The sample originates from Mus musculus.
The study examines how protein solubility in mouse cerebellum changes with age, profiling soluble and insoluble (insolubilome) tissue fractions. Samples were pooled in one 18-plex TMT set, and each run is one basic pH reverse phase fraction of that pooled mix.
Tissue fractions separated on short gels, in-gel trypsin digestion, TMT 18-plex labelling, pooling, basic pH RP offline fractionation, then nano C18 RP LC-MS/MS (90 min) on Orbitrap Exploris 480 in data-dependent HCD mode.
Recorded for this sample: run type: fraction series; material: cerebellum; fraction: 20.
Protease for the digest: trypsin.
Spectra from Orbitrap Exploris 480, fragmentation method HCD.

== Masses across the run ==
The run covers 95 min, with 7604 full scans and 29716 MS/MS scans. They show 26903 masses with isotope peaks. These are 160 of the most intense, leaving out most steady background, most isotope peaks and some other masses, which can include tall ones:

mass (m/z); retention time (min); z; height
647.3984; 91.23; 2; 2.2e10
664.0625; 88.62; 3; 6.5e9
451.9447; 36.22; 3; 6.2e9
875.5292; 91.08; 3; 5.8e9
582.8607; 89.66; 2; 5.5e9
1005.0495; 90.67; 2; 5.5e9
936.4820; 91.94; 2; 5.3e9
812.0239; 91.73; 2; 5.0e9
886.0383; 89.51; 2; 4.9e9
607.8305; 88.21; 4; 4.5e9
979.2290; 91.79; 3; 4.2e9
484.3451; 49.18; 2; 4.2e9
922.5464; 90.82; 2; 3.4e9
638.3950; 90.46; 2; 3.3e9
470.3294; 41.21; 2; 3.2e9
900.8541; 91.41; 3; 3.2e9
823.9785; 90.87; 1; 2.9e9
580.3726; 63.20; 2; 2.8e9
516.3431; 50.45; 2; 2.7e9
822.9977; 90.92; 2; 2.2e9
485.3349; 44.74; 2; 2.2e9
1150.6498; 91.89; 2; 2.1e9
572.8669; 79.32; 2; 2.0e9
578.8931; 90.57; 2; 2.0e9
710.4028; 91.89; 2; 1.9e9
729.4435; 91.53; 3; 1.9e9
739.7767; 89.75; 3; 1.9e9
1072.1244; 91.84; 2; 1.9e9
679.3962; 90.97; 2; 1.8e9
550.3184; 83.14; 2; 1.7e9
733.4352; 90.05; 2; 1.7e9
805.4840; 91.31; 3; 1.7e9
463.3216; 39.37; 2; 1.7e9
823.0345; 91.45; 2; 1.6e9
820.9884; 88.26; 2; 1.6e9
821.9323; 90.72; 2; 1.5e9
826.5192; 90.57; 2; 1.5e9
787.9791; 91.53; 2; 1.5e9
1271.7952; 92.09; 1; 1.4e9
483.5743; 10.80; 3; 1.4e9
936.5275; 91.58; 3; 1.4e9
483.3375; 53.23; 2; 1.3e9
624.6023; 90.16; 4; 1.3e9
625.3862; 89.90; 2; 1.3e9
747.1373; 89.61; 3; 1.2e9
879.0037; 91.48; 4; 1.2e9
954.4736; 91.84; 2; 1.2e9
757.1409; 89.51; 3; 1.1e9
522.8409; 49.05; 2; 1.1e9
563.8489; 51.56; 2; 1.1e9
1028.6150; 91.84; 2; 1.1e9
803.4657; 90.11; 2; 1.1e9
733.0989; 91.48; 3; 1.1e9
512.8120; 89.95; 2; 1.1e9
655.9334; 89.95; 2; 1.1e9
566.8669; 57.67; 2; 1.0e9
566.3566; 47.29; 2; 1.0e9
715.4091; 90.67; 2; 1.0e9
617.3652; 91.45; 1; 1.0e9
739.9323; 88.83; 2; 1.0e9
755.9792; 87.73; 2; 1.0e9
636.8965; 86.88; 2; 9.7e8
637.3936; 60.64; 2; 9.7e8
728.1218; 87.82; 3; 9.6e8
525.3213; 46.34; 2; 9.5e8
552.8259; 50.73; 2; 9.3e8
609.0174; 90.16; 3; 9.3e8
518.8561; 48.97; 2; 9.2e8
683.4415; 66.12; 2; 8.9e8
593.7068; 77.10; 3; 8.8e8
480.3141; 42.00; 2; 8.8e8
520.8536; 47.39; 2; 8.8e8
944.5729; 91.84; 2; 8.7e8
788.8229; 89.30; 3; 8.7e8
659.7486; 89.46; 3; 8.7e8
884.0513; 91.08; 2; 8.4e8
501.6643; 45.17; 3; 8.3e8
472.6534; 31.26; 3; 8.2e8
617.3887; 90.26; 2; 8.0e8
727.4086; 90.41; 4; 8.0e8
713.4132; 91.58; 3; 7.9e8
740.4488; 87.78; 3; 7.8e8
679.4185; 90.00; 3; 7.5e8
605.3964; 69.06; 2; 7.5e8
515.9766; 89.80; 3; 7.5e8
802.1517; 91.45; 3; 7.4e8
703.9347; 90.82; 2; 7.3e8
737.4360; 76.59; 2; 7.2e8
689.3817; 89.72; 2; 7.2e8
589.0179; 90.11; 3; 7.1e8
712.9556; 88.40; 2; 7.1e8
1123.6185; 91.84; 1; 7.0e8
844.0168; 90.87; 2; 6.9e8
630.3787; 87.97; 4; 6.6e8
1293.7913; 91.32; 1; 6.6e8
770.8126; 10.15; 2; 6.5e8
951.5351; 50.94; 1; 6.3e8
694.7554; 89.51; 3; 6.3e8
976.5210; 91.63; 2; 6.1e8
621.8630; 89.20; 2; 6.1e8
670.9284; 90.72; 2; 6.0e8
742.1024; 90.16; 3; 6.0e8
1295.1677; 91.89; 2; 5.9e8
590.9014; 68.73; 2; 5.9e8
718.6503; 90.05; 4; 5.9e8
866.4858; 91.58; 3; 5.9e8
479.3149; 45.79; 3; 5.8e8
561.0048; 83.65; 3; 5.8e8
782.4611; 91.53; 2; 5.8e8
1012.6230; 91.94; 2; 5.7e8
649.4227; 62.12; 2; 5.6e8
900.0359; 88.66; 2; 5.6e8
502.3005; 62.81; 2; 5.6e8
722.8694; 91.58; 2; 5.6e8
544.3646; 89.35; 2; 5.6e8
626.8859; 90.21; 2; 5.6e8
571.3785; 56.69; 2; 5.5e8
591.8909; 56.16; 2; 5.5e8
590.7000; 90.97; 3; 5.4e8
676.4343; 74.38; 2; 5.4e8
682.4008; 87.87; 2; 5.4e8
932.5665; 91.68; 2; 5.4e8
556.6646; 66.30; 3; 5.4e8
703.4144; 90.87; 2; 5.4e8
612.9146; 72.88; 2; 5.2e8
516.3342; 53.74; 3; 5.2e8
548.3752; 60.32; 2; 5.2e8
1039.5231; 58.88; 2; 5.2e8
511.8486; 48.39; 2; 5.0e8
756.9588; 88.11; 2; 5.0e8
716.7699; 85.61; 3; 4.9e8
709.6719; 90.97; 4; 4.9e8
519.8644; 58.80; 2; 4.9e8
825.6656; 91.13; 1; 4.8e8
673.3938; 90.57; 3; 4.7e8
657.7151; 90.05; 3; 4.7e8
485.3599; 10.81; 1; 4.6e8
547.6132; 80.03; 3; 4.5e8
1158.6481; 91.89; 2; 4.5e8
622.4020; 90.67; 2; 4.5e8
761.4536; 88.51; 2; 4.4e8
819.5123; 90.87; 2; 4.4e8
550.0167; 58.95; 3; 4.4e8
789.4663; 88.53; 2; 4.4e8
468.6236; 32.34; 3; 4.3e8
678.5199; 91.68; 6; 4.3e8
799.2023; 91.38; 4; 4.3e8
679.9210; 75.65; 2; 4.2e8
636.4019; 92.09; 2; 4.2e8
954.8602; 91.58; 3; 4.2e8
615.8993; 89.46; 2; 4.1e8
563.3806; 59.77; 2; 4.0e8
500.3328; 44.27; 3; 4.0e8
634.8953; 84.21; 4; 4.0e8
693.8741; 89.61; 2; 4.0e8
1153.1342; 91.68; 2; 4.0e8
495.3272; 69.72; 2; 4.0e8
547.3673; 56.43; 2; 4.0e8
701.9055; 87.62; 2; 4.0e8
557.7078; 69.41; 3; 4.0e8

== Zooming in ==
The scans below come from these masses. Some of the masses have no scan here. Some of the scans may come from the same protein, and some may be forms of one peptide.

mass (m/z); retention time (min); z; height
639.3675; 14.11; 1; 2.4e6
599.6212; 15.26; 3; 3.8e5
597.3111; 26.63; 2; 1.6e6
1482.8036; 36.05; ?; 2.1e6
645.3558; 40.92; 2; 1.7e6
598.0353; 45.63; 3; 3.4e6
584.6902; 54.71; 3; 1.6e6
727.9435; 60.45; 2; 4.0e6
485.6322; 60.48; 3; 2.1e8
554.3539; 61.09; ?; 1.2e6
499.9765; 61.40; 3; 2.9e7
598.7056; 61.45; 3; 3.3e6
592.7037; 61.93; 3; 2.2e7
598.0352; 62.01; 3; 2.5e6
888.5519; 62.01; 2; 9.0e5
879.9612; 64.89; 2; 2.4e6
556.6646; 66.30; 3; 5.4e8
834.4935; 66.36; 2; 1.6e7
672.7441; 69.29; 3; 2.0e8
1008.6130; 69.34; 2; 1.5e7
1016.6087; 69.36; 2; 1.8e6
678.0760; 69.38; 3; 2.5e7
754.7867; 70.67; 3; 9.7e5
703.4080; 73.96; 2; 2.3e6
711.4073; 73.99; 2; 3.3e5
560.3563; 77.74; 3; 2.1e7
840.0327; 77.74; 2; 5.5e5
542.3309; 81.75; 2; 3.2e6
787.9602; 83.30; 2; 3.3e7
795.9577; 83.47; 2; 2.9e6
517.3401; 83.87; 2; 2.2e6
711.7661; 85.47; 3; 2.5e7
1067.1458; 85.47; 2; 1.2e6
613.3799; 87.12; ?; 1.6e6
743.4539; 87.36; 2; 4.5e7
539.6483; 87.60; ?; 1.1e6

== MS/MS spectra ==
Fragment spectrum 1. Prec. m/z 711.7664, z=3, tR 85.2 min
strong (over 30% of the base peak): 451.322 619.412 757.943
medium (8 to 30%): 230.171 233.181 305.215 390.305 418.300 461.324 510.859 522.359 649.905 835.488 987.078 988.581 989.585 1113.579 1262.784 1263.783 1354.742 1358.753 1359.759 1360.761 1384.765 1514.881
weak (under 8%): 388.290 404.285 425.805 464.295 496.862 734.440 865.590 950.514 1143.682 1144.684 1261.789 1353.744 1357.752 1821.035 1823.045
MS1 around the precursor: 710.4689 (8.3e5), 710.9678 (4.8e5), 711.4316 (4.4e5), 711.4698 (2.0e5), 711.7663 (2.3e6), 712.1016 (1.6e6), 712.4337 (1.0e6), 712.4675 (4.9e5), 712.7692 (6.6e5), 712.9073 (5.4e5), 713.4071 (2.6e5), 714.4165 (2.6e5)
Candidate: (tmtpro)-IK(tmtpro)AVYDTDPAK(tmtpro)
Est. probability: 0.99
Not ruled out: none found
Marked peaks: y3 (619.412) | b8^2 (757.943) | y1 (451.322) | b6^2 (649.905) | tag ion (305.215) | b1 (418.300) | b4^2 (510.859) | b3^2 (461.324) | y2 (522.359) | y5 (835.488) | b8 (1514.881) | y7 (1113.579) | a1 (390.305) | y6 (950.514) | y4 (734.440) | b2^2 (425.805)

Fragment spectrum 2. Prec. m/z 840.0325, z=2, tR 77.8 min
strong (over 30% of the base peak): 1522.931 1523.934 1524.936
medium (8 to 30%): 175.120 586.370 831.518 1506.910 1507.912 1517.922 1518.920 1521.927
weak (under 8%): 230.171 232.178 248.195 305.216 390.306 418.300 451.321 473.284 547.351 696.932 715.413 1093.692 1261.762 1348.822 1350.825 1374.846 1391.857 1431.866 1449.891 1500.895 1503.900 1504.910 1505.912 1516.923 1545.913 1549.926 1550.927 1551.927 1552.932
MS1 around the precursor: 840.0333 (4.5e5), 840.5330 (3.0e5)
Candidate: (tmtpro)-INK(tmtpro)ELANIR
Est. probability: 0.90
Not ruled out: none found
Marked peaks: y1 (175.120) | parent-NH3^2 (831.518) | y5 (586.370) | y8 (1261.762) | b1 (418.300) | tag ion (305.216) | a1 (390.306) | y4 (473.284) | b4 (1093.692) | y6 (715.413) | b7 (1391.857) | b4^2 (547.351)

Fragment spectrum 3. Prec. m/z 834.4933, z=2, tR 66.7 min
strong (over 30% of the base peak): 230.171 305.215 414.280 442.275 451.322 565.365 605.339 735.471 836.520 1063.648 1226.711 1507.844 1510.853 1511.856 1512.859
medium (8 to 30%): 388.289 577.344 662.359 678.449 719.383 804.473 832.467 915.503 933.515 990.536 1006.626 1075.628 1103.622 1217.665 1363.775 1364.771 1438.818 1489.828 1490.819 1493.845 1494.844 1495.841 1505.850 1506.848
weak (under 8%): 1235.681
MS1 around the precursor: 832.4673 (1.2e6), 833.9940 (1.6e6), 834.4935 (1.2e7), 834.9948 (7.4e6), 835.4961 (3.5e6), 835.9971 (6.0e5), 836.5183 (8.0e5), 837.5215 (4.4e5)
Candidate: (tmtpro)-HYGGLTGLNK(tmtpro)
Est. probability: 0.99
Not ruled out: none found
Marked peaks: b1 (442.275) | a1 (414.280) | y8 (1063.648) | b2 (605.339) | y2 (565.365) | y5 (836.520) | y4 (735.471) | y9 (1226.711) | tag ion (305.215) | y1 (451.322) | b5 (832.467) | b4 (719.383) | a5 (804.473) | b8 (1103.622) | a2 (577.344) | b9 (1217.665) | b3 (662.359) | y7 (1006.626) | b6 (933.515) | y3 (678.449) | b7 (990.536) | b6-H2O (915.503) | a8 (1075.628)

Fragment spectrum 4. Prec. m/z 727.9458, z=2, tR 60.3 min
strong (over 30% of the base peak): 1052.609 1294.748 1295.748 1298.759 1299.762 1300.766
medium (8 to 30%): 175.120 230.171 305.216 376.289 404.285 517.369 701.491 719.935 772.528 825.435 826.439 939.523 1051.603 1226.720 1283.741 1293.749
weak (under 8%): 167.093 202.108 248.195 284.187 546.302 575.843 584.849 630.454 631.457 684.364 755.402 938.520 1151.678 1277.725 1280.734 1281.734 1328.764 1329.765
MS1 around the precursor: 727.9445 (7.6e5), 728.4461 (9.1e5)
Candidate: (tmtpro)-VLIAAHGNSLR
Est. probability: 0.99
Not ruled out: none found
Marked peaks: b1 (404.285) | y1 (175.120) | b2 (517.369) | tag ion (305.216) | a1 (376.289) | y10 (1051.603) | b4 (701.491) | b5 (772.528) | y8 (825.435) | y5 (546.302) | b3 (630.454) | y9 (938.520)

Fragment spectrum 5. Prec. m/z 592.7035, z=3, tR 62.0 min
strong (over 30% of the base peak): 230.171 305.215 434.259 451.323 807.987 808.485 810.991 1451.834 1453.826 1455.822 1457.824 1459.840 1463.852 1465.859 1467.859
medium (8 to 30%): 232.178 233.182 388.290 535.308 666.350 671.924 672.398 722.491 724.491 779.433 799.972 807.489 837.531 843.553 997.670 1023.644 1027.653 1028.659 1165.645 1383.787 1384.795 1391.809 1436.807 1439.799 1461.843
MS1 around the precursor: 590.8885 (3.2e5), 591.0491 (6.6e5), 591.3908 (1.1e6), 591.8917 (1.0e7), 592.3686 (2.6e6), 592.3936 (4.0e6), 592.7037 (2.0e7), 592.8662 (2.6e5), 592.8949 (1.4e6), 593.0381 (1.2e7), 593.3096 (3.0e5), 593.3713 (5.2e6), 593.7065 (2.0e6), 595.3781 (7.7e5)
Candidate: (tmtpro)-ETMLNK(tmtpro)K(tmtpro)
Est. probability: 0.90
Not ruled out: none found
Marked peaks: tag ion (305.215) | b1 (434.259) | y1 (451.323) | b4 (779.433) | b3 (666.350) | b2 (535.308) | y6^2 (671.924) | y3 (997.670)

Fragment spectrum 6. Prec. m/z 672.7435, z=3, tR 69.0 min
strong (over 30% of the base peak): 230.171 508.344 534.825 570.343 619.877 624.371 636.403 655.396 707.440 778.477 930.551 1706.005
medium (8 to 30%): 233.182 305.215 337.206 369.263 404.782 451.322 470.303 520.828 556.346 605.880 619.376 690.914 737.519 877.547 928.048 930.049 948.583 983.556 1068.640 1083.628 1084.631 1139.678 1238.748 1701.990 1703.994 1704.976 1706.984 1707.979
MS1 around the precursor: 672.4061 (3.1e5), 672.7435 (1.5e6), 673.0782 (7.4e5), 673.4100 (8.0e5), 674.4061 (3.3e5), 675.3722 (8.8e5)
Candidate: (tmtpro)-K(tmtpro)AMEAVAAQGK(tmtpro)
Est. probability: 0.99
Not ruled out: none found
Marked peaks: b5^2 (570.343) | y2 (508.344) | b6^2 (619.877) | b4^2 (534.825) | b7^2 (655.396) | y5 (778.477) | y4 (707.440) | y3 (636.403) | y1 (451.322) | tag ion (305.215) | b8^2 (690.914) | y3-NH3 (619.376) | y7 (948.583) | b5 (1139.678) | b6 (1238.748) | b3^2 (470.303) | b1 (737.519) | b4 (1068.640) | y6 (877.547) | b1^2 (369.263) | b2^2 (404.782)

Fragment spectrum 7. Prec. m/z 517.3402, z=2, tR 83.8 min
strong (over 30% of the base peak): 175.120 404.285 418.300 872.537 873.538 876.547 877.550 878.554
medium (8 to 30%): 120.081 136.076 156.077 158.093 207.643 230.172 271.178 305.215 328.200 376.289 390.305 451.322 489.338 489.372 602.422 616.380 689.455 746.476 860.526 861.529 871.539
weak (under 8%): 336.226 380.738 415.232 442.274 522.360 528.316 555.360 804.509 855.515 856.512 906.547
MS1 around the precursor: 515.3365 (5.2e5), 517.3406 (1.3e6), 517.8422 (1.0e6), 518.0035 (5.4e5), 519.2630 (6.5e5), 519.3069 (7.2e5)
Candidate: (tmtpro)-LALSGLR
Est. probability: 0.99
Not ruled out: none found
Marked peaks: y1 (175.120) | b1 (418.300) | tag ion (305.215) | b2 (489.338) | b5 (746.476) | b3 (602.422) | y1-NH3 (158.093) | y6 (616.380) | y2-NH3 (271.178) | a1 (390.305) | b4 (689.455) | y3-NH3 (328.200) | y4-NH3 (415.232) | y5-NH3 (528.316)

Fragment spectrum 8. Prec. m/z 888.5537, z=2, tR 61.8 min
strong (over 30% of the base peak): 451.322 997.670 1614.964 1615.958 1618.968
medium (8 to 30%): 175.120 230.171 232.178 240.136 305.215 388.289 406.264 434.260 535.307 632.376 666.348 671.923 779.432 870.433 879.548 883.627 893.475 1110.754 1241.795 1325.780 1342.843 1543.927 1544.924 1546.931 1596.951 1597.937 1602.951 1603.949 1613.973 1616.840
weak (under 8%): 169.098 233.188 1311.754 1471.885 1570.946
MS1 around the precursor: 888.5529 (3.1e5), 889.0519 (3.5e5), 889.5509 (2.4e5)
Same neutral mass as scan 5, in a different charge state and at about the same time. The peaks in common include that scan's b1, b2, b3, b4, y1, y3 and y6^2.
Candidate: (tmtpro)-ETMLNK(tmtpro)K(tmtpro)
Est. probability: 0.99
Not ruled out: none found
Marked peaks: y3 (997.670) | y1 (451.322) | b1 (434.260) | tag ion (305.215) | b3 (666.348) | b6 (1325.780) | y6 (1342.843) | y4 (1110.754) | b4 (779.432) | b2 (535.307) | y2 (883.627) | b5 (893.475) | a1 (406.264) | y5 (1241.795) | parent-H2O^2 (879.548) | y6^2 (671.923)

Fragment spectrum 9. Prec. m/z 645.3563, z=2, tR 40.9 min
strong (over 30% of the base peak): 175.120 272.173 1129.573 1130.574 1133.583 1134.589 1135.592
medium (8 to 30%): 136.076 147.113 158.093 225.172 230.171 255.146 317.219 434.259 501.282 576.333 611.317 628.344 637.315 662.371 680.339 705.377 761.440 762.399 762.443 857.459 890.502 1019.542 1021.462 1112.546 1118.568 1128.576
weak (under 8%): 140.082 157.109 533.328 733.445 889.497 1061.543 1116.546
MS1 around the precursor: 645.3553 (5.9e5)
Candidate: (tmtpro)-EVEVQEPR
Est. probability: 0.99
Not ruled out: none found
Marked peaks: y2 (272.173) | y1 (175.120) | y2-NH3 (255.146) | y5-NH3 (611.317) | b3 (662.371) | b1 (434.259) | b4 (761.440) | y5 (628.344) | y1-NH3 (158.093) | b2 (533.328) | y1-H2O (157.109) | b5 (889.497) | a4 (733.445)

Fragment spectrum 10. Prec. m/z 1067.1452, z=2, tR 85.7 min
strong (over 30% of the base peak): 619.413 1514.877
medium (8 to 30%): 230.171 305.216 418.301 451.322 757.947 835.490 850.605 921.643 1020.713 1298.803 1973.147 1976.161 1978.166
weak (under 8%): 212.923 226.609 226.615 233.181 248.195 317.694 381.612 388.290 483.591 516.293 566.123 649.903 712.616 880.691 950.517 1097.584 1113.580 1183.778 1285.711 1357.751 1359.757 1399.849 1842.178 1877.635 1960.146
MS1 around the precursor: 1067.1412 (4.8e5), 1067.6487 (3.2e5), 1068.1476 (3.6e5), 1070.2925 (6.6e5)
Same neutral mass as scan 1, at another charge. Recurring here: scan 1's b6^2, b8, b8^2, y1, y3, y5, y6 and y7.
Candidate: (tmtpro)-IK(tmtpro)AVYDTDPAK(tmtpro)
Est. probability: 0.99
Not ruled out: none found
Marked peaks: y3 (619.413) | b8 (1514.877) | y1 (451.322) | b6 (1298.803) | b3 (921.643) | b4 (1020.713) | b2 (850.605) | y5 (835.490) | b1 (418.301) | tag ion (305.216) | b8^2 (757.947) | b7 (1399.849) | y7 (1113.580) | y6 (950.517) | b6^2 (649.903) | b5 (1183.778)

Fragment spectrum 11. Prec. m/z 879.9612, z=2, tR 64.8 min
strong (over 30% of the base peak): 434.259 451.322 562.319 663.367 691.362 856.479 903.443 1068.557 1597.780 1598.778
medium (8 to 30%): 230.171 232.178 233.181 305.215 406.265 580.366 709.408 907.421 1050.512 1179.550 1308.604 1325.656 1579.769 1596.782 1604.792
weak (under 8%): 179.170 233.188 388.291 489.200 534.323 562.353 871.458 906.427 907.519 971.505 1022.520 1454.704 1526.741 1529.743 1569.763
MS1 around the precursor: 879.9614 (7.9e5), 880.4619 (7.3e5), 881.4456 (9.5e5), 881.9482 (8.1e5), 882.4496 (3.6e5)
Candidate: (tmtpro)-EQEPDFEEK(tmtpro)
Est. probability: 0.99
Not ruled out: none found
Marked peaks: b3 (691.362) | y6 (1068.557) | y1 (451.322) | b1 (434.259) | b2 (562.319) | y4 (856.479) | b5 (903.443) | a3 (663.367) | y2 (580.366) | y3 (709.408) | tag ion (305.215) | b7 (1179.550) | b8 (1308.604) | b6 (1050.512) | a1 (406.265) | y8 (1325.656) | y5 (971.505) | a6 (1022.520) | a2 (534.323) | int(EPDF) (489.200) | y2-H2O (562.353)

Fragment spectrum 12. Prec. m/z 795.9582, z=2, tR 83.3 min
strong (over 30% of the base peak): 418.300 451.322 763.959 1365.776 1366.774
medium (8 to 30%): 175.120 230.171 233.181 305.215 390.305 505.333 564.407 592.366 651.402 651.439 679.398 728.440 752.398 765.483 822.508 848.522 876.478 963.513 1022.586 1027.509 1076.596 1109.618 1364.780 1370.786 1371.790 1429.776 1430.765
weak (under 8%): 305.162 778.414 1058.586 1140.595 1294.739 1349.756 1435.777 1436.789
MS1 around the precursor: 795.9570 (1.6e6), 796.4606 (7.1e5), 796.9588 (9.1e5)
Candidate: (tmtpro)-LSSSM(ox)NSIK(tmtpro)
Est. probability: 0.99
Not ruled out: none found
Marked peaks: parent-CH4SO^2 (763.959) | b1 (418.300) | y1 (451.322) | tag ion (305.215) | y8-CH4SO (1109.618) | b2 (505.333) | b7-CH4SO (963.513) | y2 (564.407) | a1 (390.305) | y3 (651.439) | b8-CH4SO (1076.596) | b4 (679.398) | a4 (651.402) | y4 (765.483) | b6-CH4SO (876.478) | b3 (592.366) | y7-CH4SO (1022.586) | y5-CH4SO (848.522) | b7 (1027.509) | b8 (1140.595)

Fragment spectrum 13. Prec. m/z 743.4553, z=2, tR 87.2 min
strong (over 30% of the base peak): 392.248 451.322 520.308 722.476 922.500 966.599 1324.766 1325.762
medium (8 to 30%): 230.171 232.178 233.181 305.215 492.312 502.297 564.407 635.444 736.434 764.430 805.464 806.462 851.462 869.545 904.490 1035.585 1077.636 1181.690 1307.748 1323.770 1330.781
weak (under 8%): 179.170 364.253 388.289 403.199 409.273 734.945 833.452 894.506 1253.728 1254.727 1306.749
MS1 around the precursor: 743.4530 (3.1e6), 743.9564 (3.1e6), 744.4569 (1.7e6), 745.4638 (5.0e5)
Candidate: (tmtpro)-SQPFSALK(tmtpro)
Est. probability: 0.99
Not ruled out: none found
Marked peaks: y6 (966.599) | b2 (520.308) | y1 (451.322) | b1 (392.248) | y4 (722.476) | b6 (922.500) | y2 (564.407) | b7 (1035.585) | b5 (851.462) | a2 (492.312) | y3 (635.444) | b4 (764.430) | tag ion (305.215) | b2-H2O (502.297) | a4 (736.434) | y5 (869.545) | y7-NH3 (1077.636) | b6-H2O (904.490) | a1 (364.253) | b5-H2O (833.452) | a6 (894.506) | parent-NH3^2 (734.945) | int(PFSA) (403.199)

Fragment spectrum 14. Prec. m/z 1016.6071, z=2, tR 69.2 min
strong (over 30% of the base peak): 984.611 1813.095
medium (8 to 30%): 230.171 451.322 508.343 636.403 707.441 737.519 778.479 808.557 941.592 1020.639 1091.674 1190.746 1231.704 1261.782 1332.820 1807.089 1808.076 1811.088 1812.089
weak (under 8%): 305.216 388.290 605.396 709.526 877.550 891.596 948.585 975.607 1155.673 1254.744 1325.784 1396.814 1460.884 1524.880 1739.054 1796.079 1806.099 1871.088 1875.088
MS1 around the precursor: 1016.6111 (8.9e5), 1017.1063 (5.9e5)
Compared with scan 6, the neutral mass is about 15.99 Da heavier. Recurring here: scan 6's b1, y1, y2, y3, y4, y5, y6 and y7. Shifted by that mass: scan 6's b5 to 1155.673, b6 to 1254.744.
Candidate: (tmtpro)-K(tmtpro)AM(ox)EAVAAQGK(tmtpro)
Est. probability: 0.99
Not ruled out: none found
Marked peaks: parent-CH4SO^2 (984.611) | b1 (737.519) | y2 (508.343) | y4 (707.441) | y5 (778.479) | y3 (636.403) | y1 (451.322) | b6-CH4SO (1190.746) | b7-CH4SO (1261.782) | b2 (808.557) | b8-CH4SO (1332.820) | b4-CH4SO (1020.639) | b5-CH4SO (1091.674) | y10-CH4SO (1231.704) | b9-CH4SO (1460.884) | y7 (948.585) | b6 (1254.744) | tag ion (305.216) | b9 (1524.880) | b7 (1325.784) | a1 (709.526) | b5 (1155.673) | b8 (1396.814) | y6 (877.550) | b3-CH4SO (891.596)

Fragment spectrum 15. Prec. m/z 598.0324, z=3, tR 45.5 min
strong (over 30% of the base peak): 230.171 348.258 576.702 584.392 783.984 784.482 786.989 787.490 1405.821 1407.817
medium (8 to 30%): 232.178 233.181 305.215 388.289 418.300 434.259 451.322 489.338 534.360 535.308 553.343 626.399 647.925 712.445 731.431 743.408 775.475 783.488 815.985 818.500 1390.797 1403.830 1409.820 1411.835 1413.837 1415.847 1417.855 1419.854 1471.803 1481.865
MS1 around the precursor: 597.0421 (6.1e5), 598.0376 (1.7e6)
Against scan 8, the neutral mass is about 15.98 Da heavier. The peaks in common include scan 8's b1, b2 and y1.
Candidate: (tmtpro)-ETM(ox)LNK(tmtpro)K(tmtpro)
Est. probability: 0.85
Not ruled out: other, 0.15
Marked peaks: parent-CH4SO^3 (576.702) | y1 (451.322) | tag ion (305.215) | b1 (434.259) | b2 (535.308) | b4-CH4SO (731.431)

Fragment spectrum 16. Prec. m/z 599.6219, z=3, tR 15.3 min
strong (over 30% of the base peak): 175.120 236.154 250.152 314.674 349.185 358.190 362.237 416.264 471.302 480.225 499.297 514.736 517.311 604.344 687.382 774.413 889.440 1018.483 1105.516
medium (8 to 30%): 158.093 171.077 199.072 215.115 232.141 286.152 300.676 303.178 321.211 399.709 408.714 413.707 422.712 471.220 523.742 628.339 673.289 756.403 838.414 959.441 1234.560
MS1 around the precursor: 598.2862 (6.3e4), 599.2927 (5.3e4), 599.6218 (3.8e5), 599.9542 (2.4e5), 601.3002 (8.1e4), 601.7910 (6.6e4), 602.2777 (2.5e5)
Candidate: (tmtpro)-GHESEDSM(ox)STLAGR
Est. probability: 0.99
Not ruled out: none found
Marked peaks: b2 (499.297) | b2^2 (250.152) | y6 (604.344) | b3^2 (314.674) | y8-CH4SO (774.413) | b1 (362.237) | y9-CH4SO (889.440) | y5 (517.311) | b4-H2O^2 (349.185) | y1 (175.120) | y11-CH4SO (1105.516) | b7-H2O^2 (514.736) | y7-CH4SO (687.382) | b4^2 (358.190) | b6^2 (480.225) | y4 (416.264) | y10-CH4SO (1018.483) | a2 (471.302) | y3 (303.178) | b5^2 (422.712) | b3 (628.339) | b7^2 (523.742) | b6-H2O^2 (471.220) | b5-H2O^2 (413.707) | y3-NH3 (286.152) | y12-CH4SO (1234.560) | b6 (959.441) | y2 (232.141) | y8 (838.414) | y1-NH3 (158.093) | y2-NH3 (215.115)

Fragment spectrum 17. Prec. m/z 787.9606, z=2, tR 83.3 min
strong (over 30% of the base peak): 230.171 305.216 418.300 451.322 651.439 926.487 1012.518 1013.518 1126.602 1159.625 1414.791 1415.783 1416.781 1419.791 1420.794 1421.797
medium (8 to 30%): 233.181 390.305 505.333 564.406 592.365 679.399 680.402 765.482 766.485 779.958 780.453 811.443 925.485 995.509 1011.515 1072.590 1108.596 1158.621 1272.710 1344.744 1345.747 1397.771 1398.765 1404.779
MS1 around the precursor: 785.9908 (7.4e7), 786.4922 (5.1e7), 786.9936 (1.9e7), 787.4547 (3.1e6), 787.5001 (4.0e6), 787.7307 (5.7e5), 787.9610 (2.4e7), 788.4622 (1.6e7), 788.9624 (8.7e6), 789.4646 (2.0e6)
Against scan 12, the neutral mass is about 16.00 Da lighter. Recurring here: that scan's b1, b2, b3, b4, y1, y2, y3 and y4. Shifted by that mass: scan 12's b7 to 1011.515.
Candidate: (tmtpro)-LSSSMNSIK(tmtpro)
Est. probability: 0.99
Not ruled out: none found
Marked peaks: y1 (451.322) | b1 (418.300) | tag ion (305.216) | y3 (651.439) | a1 (390.305) | b4 (679.399) | y2 (564.406) | b2 (505.333) | y4 (765.482) | b7 (1011.515) | b3 (592.365)

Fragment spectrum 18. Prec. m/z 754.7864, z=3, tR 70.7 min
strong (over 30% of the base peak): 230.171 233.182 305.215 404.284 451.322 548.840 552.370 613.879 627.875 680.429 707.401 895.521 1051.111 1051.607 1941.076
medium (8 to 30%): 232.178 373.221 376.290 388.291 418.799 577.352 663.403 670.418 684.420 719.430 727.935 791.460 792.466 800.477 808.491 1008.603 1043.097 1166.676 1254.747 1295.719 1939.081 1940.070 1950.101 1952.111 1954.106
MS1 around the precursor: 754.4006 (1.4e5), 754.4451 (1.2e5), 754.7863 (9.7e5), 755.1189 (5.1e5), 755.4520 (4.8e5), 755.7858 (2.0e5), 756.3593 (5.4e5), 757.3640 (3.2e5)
Candidate: (tmtpro)-VK(tmtpro)MEGTISQQTK(tmtpro)
Est. probability: 0.99
Not ruled out: none found
Marked peaks: b6^2 (627.875) | y1 (451.322) | y2 (552.370) | y5 (895.521) | tag ion (305.215) | b1 (404.284) | y3 (680.429) | b4^2 (548.840) | a1 (376.290) | y3-NH3 (663.403) | b8^2 (727.935) | y8 (1166.676) | b7^2 (684.420) | y4 (808.491) | y9 (1295.719) | y6 (1008.603) | b6 (1254.747) | b2^2 (418.799) | y4-NH3 (791.460) | b5^2 (577.352)

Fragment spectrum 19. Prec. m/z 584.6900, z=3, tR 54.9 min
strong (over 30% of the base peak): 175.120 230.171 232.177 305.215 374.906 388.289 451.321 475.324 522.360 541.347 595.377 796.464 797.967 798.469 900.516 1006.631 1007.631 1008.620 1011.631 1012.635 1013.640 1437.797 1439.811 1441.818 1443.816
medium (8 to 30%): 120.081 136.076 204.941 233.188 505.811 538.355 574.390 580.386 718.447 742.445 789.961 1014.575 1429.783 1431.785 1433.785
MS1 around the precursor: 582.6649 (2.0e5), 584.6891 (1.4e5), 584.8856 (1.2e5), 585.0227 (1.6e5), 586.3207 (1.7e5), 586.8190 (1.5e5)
Candidate: (tmtpro)-K(tmtpro)DSAFGSK(tmtpro)
Est. probability: 0.99
Not ruled out: none found
Marked peaks: y1 (451.321) | tag ion (305.215) | y5-NH3 (796.464) | y3 (595.377) | y6 (900.516) | y4 (742.445) | y2 (538.355) | immonium F (120.081) | b4^2 (505.811)

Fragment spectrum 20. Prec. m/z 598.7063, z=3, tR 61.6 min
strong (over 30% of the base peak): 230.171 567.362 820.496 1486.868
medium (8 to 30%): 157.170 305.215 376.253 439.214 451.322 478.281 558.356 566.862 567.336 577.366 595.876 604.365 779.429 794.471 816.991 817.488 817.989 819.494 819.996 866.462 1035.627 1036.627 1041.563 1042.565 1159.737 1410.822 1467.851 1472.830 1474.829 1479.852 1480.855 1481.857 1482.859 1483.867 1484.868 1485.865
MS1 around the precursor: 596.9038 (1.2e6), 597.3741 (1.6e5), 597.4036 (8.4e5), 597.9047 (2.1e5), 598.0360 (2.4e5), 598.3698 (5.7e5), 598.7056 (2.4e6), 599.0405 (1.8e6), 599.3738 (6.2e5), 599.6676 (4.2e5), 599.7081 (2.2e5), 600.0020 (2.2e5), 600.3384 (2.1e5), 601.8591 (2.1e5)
Candidate: (tmtpro)-ALDGYSK(tmtpro)K(tmtpro)
Est. probability: 0.95
Not ruled out: none found
Marked peaks: y4^2 (567.362) | y1 (451.322) | tag ion (305.215) | b3 (604.365) | b1 (376.253) | y4-H2O^2 (558.356) | y5^2 (595.876)

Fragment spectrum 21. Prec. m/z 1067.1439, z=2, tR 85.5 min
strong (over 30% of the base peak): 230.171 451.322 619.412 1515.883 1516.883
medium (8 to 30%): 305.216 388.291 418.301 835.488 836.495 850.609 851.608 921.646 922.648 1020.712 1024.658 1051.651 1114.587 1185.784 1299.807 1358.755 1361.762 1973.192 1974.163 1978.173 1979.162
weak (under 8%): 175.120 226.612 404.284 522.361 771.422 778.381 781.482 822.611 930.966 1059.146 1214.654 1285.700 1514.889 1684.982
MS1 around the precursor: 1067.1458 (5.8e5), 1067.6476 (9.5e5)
The same precursor as scan 10 and at about the same time. Recurring here: that scan's b1, b2, b3, b4, b8, y1, y3 and y5.
Candidate: (tmtpro)-IK(tmtpro)AVYDTDPAK(tmtpro)
Est. probability: 0.99
Not ruled out: none found
Marked peaks: y3 (619.412) | y1 (451.322) | tag ion (305.216) | b4 (1020.712) | b1 (418.301) | b3 (921.646) | b2 (850.609) | y5 (835.488) | b8 (1514.889) | y2 (522.361) | a2 (822.611)

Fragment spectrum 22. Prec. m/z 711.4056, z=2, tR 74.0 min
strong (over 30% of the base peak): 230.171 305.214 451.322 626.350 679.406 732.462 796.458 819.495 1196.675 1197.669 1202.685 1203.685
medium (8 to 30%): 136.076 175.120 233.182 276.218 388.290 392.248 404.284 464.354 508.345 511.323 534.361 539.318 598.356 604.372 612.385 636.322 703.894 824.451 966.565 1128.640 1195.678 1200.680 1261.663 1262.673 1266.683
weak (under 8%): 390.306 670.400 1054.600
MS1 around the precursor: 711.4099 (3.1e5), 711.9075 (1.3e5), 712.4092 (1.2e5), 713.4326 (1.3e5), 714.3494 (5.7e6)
Candidate: (tmtpro)-SFSPTM(ox)K(tmtpro)
Est. probability: 0.98
Not ruled out: none found
Marked peaks: parent-CH4SO^2 (679.406) | y4-CH4SO (732.462) | y1 (451.322) | b3 (626.350) | y5-CH4SO (819.495) | tag ion (305.214) | y4 (796.458) | b1 (392.248) | y2 (598.356) | a2 (511.323) | y6-CH4SO (966.565) | b2 (539.318) | y2-CH4SO (534.361) | b5 (824.451)

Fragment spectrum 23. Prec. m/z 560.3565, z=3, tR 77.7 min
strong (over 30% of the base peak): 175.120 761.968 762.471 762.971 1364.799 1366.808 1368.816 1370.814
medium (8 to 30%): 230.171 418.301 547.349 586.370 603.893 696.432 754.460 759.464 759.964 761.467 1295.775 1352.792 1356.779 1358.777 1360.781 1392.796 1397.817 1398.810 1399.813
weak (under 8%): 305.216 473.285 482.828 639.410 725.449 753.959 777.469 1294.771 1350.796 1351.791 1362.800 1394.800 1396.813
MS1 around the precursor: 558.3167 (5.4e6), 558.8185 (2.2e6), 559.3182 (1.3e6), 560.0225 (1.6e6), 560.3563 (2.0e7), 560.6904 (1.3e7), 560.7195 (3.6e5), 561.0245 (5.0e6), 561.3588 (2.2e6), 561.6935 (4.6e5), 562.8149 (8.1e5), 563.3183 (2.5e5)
Same neutral mass as scan 2, in a different charge state and at about the same time. Shared peaks include scan 2's b1, b4^2, y1, y4 and y5.
Candidate: (tmtpro)-INK(tmtpro)ELANIR
Est. probability: 0.90
Not ruled out: none found
Marked peaks: y1 (175.120) | b4^2 (547.349) | y5 (586.370) | b7^2 (696.432) | b5^2 (603.893) | b1 (418.301) | tag ion (305.216) | b3^2 (482.828) | y4 (473.285) | b6^2 (639.410)

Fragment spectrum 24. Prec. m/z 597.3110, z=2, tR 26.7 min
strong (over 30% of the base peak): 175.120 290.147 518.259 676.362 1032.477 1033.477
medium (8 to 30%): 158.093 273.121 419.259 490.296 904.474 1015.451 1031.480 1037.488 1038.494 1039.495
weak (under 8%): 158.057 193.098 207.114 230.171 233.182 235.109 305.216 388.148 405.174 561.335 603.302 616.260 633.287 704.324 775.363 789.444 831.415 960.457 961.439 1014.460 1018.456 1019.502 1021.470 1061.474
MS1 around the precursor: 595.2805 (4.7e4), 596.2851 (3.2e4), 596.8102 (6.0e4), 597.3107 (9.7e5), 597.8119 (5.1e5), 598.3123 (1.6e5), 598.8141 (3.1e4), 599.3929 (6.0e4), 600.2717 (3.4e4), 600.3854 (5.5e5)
Candidate: (tmtpro)-NAADLDDR
Est. probability: 0.99
Not ruled out: none found
Marked peaks: y2 (290.147) | y1 (175.120) | y4 (518.259) | b4 (676.362) | b6 (904.474) | y2-NH3 (273.121) | y1-NH3 (158.093) | b1 (419.259) | b2 (490.296) | b3 (561.335) | y3-NH3 (388.148) | b5 (789.444) | y7 (775.363) | y5 (633.287) | y3 (405.174) | tag ion (305.216) | b7 (1019.502) | y6 (704.324) | y5-NH3 (616.260)

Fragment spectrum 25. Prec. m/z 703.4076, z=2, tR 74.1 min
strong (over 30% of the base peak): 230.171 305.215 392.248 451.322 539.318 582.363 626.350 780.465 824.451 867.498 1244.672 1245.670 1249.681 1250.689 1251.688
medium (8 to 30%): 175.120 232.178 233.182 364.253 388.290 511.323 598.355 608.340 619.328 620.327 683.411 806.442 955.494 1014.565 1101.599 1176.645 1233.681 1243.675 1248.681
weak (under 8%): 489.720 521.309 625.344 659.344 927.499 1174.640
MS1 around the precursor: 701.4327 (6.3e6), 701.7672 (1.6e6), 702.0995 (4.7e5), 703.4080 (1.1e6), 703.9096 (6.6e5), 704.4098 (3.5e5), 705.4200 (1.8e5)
Relative to scan 22, the neutral mass is about 16.00 Da lighter. Recurring here: that scan's b1, b2, b3, b5 and y1. Moved by the same mass: scan 22's y2 to 582.363, y4 to 780.465.
Candidate: (tmtpro)-SFSPTMK(tmtpro)
Est. probability: 0.99
Not ruled out: none found
Marked peaks: y4 (780.465) | b3 (626.350) | b1 (392.248) | y1 (451.322) | b2 (539.318) | y5 (867.498) | y2 (582.363) | b5 (824.451) | tag ion (305.215) | a3 (598.355) | a2 (511.323) | y6 (1014.565) | b6 (955.494) | a1 (364.253) | y3 (683.411) | b3-H2O (608.340) | b5-H2O (806.442) | a6 (927.499) | b2-H2O (521.309)

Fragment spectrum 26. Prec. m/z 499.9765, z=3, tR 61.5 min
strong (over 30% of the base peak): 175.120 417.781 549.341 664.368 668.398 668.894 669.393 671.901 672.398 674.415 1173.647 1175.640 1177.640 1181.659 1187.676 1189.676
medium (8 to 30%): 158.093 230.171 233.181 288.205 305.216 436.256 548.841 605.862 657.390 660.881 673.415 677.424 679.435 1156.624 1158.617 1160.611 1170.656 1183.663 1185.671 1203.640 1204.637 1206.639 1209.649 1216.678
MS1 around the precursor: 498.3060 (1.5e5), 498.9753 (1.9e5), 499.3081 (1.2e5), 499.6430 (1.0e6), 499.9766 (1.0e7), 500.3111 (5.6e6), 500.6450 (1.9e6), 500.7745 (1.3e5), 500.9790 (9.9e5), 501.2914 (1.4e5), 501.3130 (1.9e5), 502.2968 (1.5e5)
Candidate: (tmtpro)-MIDK(tmtpro)NLR
Est. probability: 0.99
Not ruled out: none found
Marked peaks: y1 (175.120) | y4^2 (417.781) | b3 (664.368) | b2 (549.341) | b1 (436.256) | b5^2 (605.862) | b4^2 (548.841) | tag ion (305.216) | y2 (288.205) | y1-NH3 (158.093)

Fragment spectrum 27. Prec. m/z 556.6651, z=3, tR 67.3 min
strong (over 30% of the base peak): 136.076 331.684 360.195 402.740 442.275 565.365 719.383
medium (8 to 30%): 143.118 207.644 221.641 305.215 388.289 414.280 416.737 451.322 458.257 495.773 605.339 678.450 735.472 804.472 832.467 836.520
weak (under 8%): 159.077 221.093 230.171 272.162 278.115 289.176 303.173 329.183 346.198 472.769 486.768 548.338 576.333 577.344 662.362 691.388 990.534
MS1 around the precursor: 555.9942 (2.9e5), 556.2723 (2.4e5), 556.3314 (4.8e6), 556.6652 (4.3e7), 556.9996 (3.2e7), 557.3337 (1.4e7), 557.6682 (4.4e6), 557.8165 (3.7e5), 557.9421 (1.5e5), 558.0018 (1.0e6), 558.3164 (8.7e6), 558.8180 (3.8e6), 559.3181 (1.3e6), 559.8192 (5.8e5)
The same neutral mass as scan 3, in a different charge state. Shared peaks include scan 3's b4, b5, b7, y1, y2, y3, y4 and y5.
Candidate: (tmtpro)-HYGGLTGLNK(tmtpro)
Est. probability: 0.99
Not ruled out: none found
Marked peaks: b4^2 (360.195) | b1 (442.275) | y2 (565.365) | immonium Y (136.076) | b3^2 (331.684) | b4 (719.383) | y1 (451.322) | y4 (735.472) | tag ion (305.215) | b6-H2O^2 (458.257) | b7^2 (495.773) | a1 (414.280) | b1^2 (221.641) | b2 (605.339) | y5 (836.520) | b5^2 (416.737) | a5 (804.472) | b5 (832.467) | y3 (678.450) | b2^2 (303.173) | b3 (662.362) | int(YGG) (278.115) | b7-H2O^2 (486.768) | y2-NH3 (548.338) | int(GLT) (272.162) | int(GGLT) (329.183) | int(TG) (159.077) | b7 (990.534) | int(YG) (221.093) | a2 (577.344) | a4 (691.388)

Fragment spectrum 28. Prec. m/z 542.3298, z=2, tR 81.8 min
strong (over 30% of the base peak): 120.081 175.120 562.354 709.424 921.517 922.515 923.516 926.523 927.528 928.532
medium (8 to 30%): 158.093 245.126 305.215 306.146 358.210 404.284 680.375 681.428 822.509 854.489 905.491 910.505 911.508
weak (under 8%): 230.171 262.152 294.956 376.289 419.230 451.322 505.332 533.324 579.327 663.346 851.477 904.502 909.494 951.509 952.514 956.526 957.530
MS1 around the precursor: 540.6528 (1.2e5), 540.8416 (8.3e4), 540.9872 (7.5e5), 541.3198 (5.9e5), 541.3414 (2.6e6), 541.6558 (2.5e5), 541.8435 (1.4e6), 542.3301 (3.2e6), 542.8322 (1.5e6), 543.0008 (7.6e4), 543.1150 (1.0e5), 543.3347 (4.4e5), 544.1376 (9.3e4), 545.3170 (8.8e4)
Candidate: (tmtpro)-VTGFLSR
Est. probability: 0.99
Not ruled out: none found
Marked peaks: y1 (175.120) | b4 (709.424) | immonium F (120.081) | b3 (562.354) | y2-NH3 (245.126) | y6 (680.375) | y1-NH3 (158.093) | a4 (681.428) | int(TGF) (306.146) | b1 (404.284) | b5 (822.509) | tag ion (305.215) | y3-NH3 (358.210) | b2 (505.332) | y2 (262.152) | a1 (376.289) | y5 (579.327) | parent-H2O^2 (533.324) | int(TGFL) (419.230) | y6-NH3 (663.346)

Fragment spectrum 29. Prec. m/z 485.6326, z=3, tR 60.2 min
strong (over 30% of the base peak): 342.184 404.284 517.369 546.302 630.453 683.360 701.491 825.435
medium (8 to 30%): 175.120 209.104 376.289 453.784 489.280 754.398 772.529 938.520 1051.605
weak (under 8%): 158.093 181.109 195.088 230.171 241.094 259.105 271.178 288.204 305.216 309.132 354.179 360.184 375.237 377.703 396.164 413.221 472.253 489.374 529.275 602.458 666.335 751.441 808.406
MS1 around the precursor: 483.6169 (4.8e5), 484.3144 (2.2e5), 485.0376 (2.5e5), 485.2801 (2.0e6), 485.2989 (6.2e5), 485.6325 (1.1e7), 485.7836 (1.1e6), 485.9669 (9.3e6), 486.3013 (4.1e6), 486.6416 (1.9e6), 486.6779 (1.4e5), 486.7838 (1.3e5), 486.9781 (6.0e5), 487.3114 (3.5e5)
The same neutral mass as scan 4, at another charge and at about the same time. Recurring here: scan 4's b3, b4, b5, y1, y5, y8, y9 and y10.
Candidate: (tmtpro)-VLIAAHGNSLR
Est. probability: 0.99
Not ruled out: none found
Marked peaks: b2 (517.369) | y5 (546.302) | b1 (404.284) | b3 (630.453) | y6^2 (342.184) | y6 (683.360) | y8 (825.435) | b4 (701.491) | y7 (754.398) | y1 (175.120) | b5 (772.529) | y10 (1051.605) | y9 (938.520) | a1 (376.289) | y4 (489.280) | int(AH) (209.104) | y1-NH3 (158.093) | tag ion (305.216) | int(GNS) (259.105) | int(HG) (195.088) | y4-NH3 (472.253) | a3 (602.458) | y5-NH3 (529.275) | y8^2 (413.221) | y2-NH3 (271.178) | y3 (375.237) | int(HGNS) (396.164) | y8-NH3 (808.406) | y6-NH3 (666.335) | a2 (489.374) | int(HGN) (309.132) | int(AH-CO) (181.109) | y2 (288.204) | y7^2 (377.703) | int(GNS-H2O) (241.094)

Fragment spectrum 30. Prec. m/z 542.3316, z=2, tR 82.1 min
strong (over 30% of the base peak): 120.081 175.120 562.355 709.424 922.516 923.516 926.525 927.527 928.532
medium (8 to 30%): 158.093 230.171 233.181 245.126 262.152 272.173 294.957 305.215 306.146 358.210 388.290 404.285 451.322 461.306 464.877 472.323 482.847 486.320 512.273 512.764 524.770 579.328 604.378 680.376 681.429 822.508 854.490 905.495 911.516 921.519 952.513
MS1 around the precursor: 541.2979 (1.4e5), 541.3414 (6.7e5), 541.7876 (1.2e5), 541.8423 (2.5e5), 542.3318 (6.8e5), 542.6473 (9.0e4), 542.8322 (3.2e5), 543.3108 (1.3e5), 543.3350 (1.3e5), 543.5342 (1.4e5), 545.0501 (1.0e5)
The same precursor as scan 28 and at about the same time. Shared peaks include that scan's b1, b3, b4, b5, y1, y2, y5 and y6.
Candidate: (tmtpro)-VTGFLSR
Est. probability: 0.98
Not ruled out: none found
Marked peaks: y1 (175.120) | immonium F (120.081) | b4 (709.424) | b3 (562.355) | y1-NH3 (158.093) | y2-NH3 (245.126) | tag ion (305.215) | int(TGF) (306.146) | y6 (680.376) | a4 (681.429) | b1 (404.285) | b5 (822.508) | y5 (579.328) | y2 (262.152) | y3-NH3 (358.210)

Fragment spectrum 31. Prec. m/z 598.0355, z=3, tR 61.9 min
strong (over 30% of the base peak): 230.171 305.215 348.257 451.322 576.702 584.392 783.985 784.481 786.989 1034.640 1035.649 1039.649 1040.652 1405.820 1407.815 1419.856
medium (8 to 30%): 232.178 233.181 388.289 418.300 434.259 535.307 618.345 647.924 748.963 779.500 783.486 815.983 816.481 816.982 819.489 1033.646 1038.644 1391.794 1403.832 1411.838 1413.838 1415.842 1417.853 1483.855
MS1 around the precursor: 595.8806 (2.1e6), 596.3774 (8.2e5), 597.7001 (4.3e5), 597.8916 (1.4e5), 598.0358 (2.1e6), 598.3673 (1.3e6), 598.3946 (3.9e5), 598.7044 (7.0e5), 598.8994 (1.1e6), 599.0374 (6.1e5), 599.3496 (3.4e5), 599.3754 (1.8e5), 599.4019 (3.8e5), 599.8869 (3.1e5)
Same precursor as scan 15, but 16 min later. The peaks in common include scan 15's b1, b2 and y1.
Candidate: (tmtpro)-ETM(ox)LNK(tmtpro)K(tmtpro)
Est. probability: 0.90
Not ruled out: none found
Marked peaks: parent-CH4SO^3 (576.702) | y1 (451.322) | tag ion (305.215) | b1 (434.259) | b2 (535.307) | b3-CH4SO (618.345)

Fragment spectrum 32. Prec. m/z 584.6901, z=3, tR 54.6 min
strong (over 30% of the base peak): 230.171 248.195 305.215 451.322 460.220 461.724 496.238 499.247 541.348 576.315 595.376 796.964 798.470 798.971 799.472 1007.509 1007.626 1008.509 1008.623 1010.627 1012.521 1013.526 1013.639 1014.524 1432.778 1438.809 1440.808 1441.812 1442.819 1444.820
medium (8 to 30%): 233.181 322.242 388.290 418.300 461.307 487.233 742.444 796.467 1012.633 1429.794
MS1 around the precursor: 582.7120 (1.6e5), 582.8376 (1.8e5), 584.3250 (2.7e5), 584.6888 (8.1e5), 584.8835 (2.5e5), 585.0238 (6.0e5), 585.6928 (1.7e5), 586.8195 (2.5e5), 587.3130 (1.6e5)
Same precursor as scan 19 and at about the same time. Recurring here: scan 19's y1, y3 and y4.
Candidate: (tmtpro)-K(tmtpro)DSAFGSK(tmtpro)
Est. probability: 0.90
Not ruled out: none found
Marked peaks: y1 (451.322) | tag ion (305.215) | y3 (595.376) | b4 (1010.627) | y4 (742.444) | y5-NH3 (796.467)

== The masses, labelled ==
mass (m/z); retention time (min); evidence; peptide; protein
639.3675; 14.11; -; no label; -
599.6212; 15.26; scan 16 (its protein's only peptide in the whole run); (tmtpro)-GHESEDSM(ox)STLAGR; Neo1 (rests on one peptide)
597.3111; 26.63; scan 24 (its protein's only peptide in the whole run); (tmtpro)-NAADLDDR; Clmn (rests on one peptide)
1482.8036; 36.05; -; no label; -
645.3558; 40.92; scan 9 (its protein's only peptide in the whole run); (tmtpro)-EVEVQEPR; Mab21l1 (or a close relative) (rests on one peptide)
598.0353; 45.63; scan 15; (tmtpro)-ETM(ox)LNK(tmtpro)K(tmtpro); Erc1
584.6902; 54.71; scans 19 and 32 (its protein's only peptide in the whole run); (tmtpro)-K(tmtpro)DSAFGSK(tmtpro); Ncor1 (rests on one peptide)
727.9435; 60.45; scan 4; (tmtpro)-VLIAAHGNSLR; Pgam1 (or a close relative)
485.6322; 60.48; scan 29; (tmtpro)-VLIAAHGNSLR; Pgam1 (or a close relative)
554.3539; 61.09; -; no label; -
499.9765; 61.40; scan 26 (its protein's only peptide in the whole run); (tmtpro)-MIDK(tmtpro)NLR; Gnai2 (rests on one peptide)
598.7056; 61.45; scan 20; (tmtpro)-ALDGYSK(tmtpro)K(tmtpro); Ap2a1 (or a close relative)
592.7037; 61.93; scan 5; (tmtpro)-ETMLNK(tmtpro)K(tmtpro); Erc1
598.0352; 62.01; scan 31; (tmtpro)-ETM(ox)LNK(tmtpro)K(tmtpro); Erc1
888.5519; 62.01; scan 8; (tmtpro)-ETMLNK(tmtpro)K(tmtpro); Erc1
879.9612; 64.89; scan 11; (tmtpro)-EQEPDFEEK(tmtpro); Zc3h18
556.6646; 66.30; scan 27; (tmtpro)-HYGGLTGLNK(tmtpro); Pgam1 (or a close relative)
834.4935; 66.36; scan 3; (tmtpro)-HYGGLTGLNK(tmtpro); Pgam1 (or a close relative)
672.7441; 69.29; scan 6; (tmtpro)-K(tmtpro)AMEAVAAQGK(tmtpro); Pgam1 (or a close relative)
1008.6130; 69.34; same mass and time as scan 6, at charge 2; (tmtpro)-K(tmtpro)AMEAVAAQGK(tmtpro); Pgam1 (or a close relative)
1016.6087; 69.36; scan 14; (tmtpro)-K(tmtpro)AM(ox)EAVAAQGK(tmtpro); Pgam1 (or a close relative)
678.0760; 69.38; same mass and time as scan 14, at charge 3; (tmtpro)-K(tmtpro)AM(ox)EAVAAQGK(tmtpro); Pgam1 (or a close relative)
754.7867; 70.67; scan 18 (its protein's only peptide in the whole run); (tmtpro)-VK(tmtpro)MEGTISQQTK(tmtpro); Cit (rests on one peptide)
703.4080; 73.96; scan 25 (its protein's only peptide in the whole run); (tmtpro)-SFSPTMK(tmtpro); Sbno1 (rests on one peptide)
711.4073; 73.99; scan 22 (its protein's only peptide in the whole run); (tmtpro)-SFSPTM(ox)K(tmtpro); Sbno1 (rests on one peptide)
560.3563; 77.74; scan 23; (tmtpro)-INK(tmtpro)ELANIR; Ap2a1 (or a close relative)
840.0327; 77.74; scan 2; (tmtpro)-INK(tmtpro)ELANIR; Ap2a1 (or a close relative)
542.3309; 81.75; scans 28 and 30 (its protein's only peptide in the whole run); (tmtpro)-VTGFLSR; Dab2ip (rests on one peptide)
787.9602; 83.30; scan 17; (tmtpro)-LSSSMNSIK(tmtpro); Erc1
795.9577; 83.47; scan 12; (tmtpro)-LSSSM(ox)NSIK(tmtpro); Erc1
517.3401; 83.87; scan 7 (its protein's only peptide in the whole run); (tmtpro)-LALSGLR; Selenon (rests on one peptide)
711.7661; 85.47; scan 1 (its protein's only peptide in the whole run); (tmtpro)-IK(tmtpro)AVYDTDPAK(tmtpro); Gltp (rests on one peptide)
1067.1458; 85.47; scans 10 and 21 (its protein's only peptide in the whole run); (tmtpro)-IK(tmtpro)AVYDTDPAK(tmtpro); Gltp (rests on one peptide)
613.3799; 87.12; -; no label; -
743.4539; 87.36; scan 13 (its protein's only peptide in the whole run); (tmtpro)-SQPFSALK(tmtpro); Cpm (rests on one peptide)
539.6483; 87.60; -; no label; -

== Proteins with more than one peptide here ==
- Scans 2, 20 and 23: 2 peptides of AP-2 complex subunit alpha-1 (Ap2a1, P17426). These scans cover residues 33-41 and 49-56 of its 977 residues. Each could also come from a close relative.
- Scans 3, 4, 6, 14, 27 and 29: 3 peptides of Phosphoglycerate mutase 1 (Pgam1, Q9DBJ1). These scans cover residues 91-100, 181-191 and 241-251 of its 254 residues. Each could also come from a close relative.
- Scans 5, 8, 12, 15, 17 and 31: 2 peptides of ELKS/Rab6-interacting/CAST family member 1 (Erc1, Q99MI1). These scans cover residues 179-187 and 535-541 of its 1120 residues.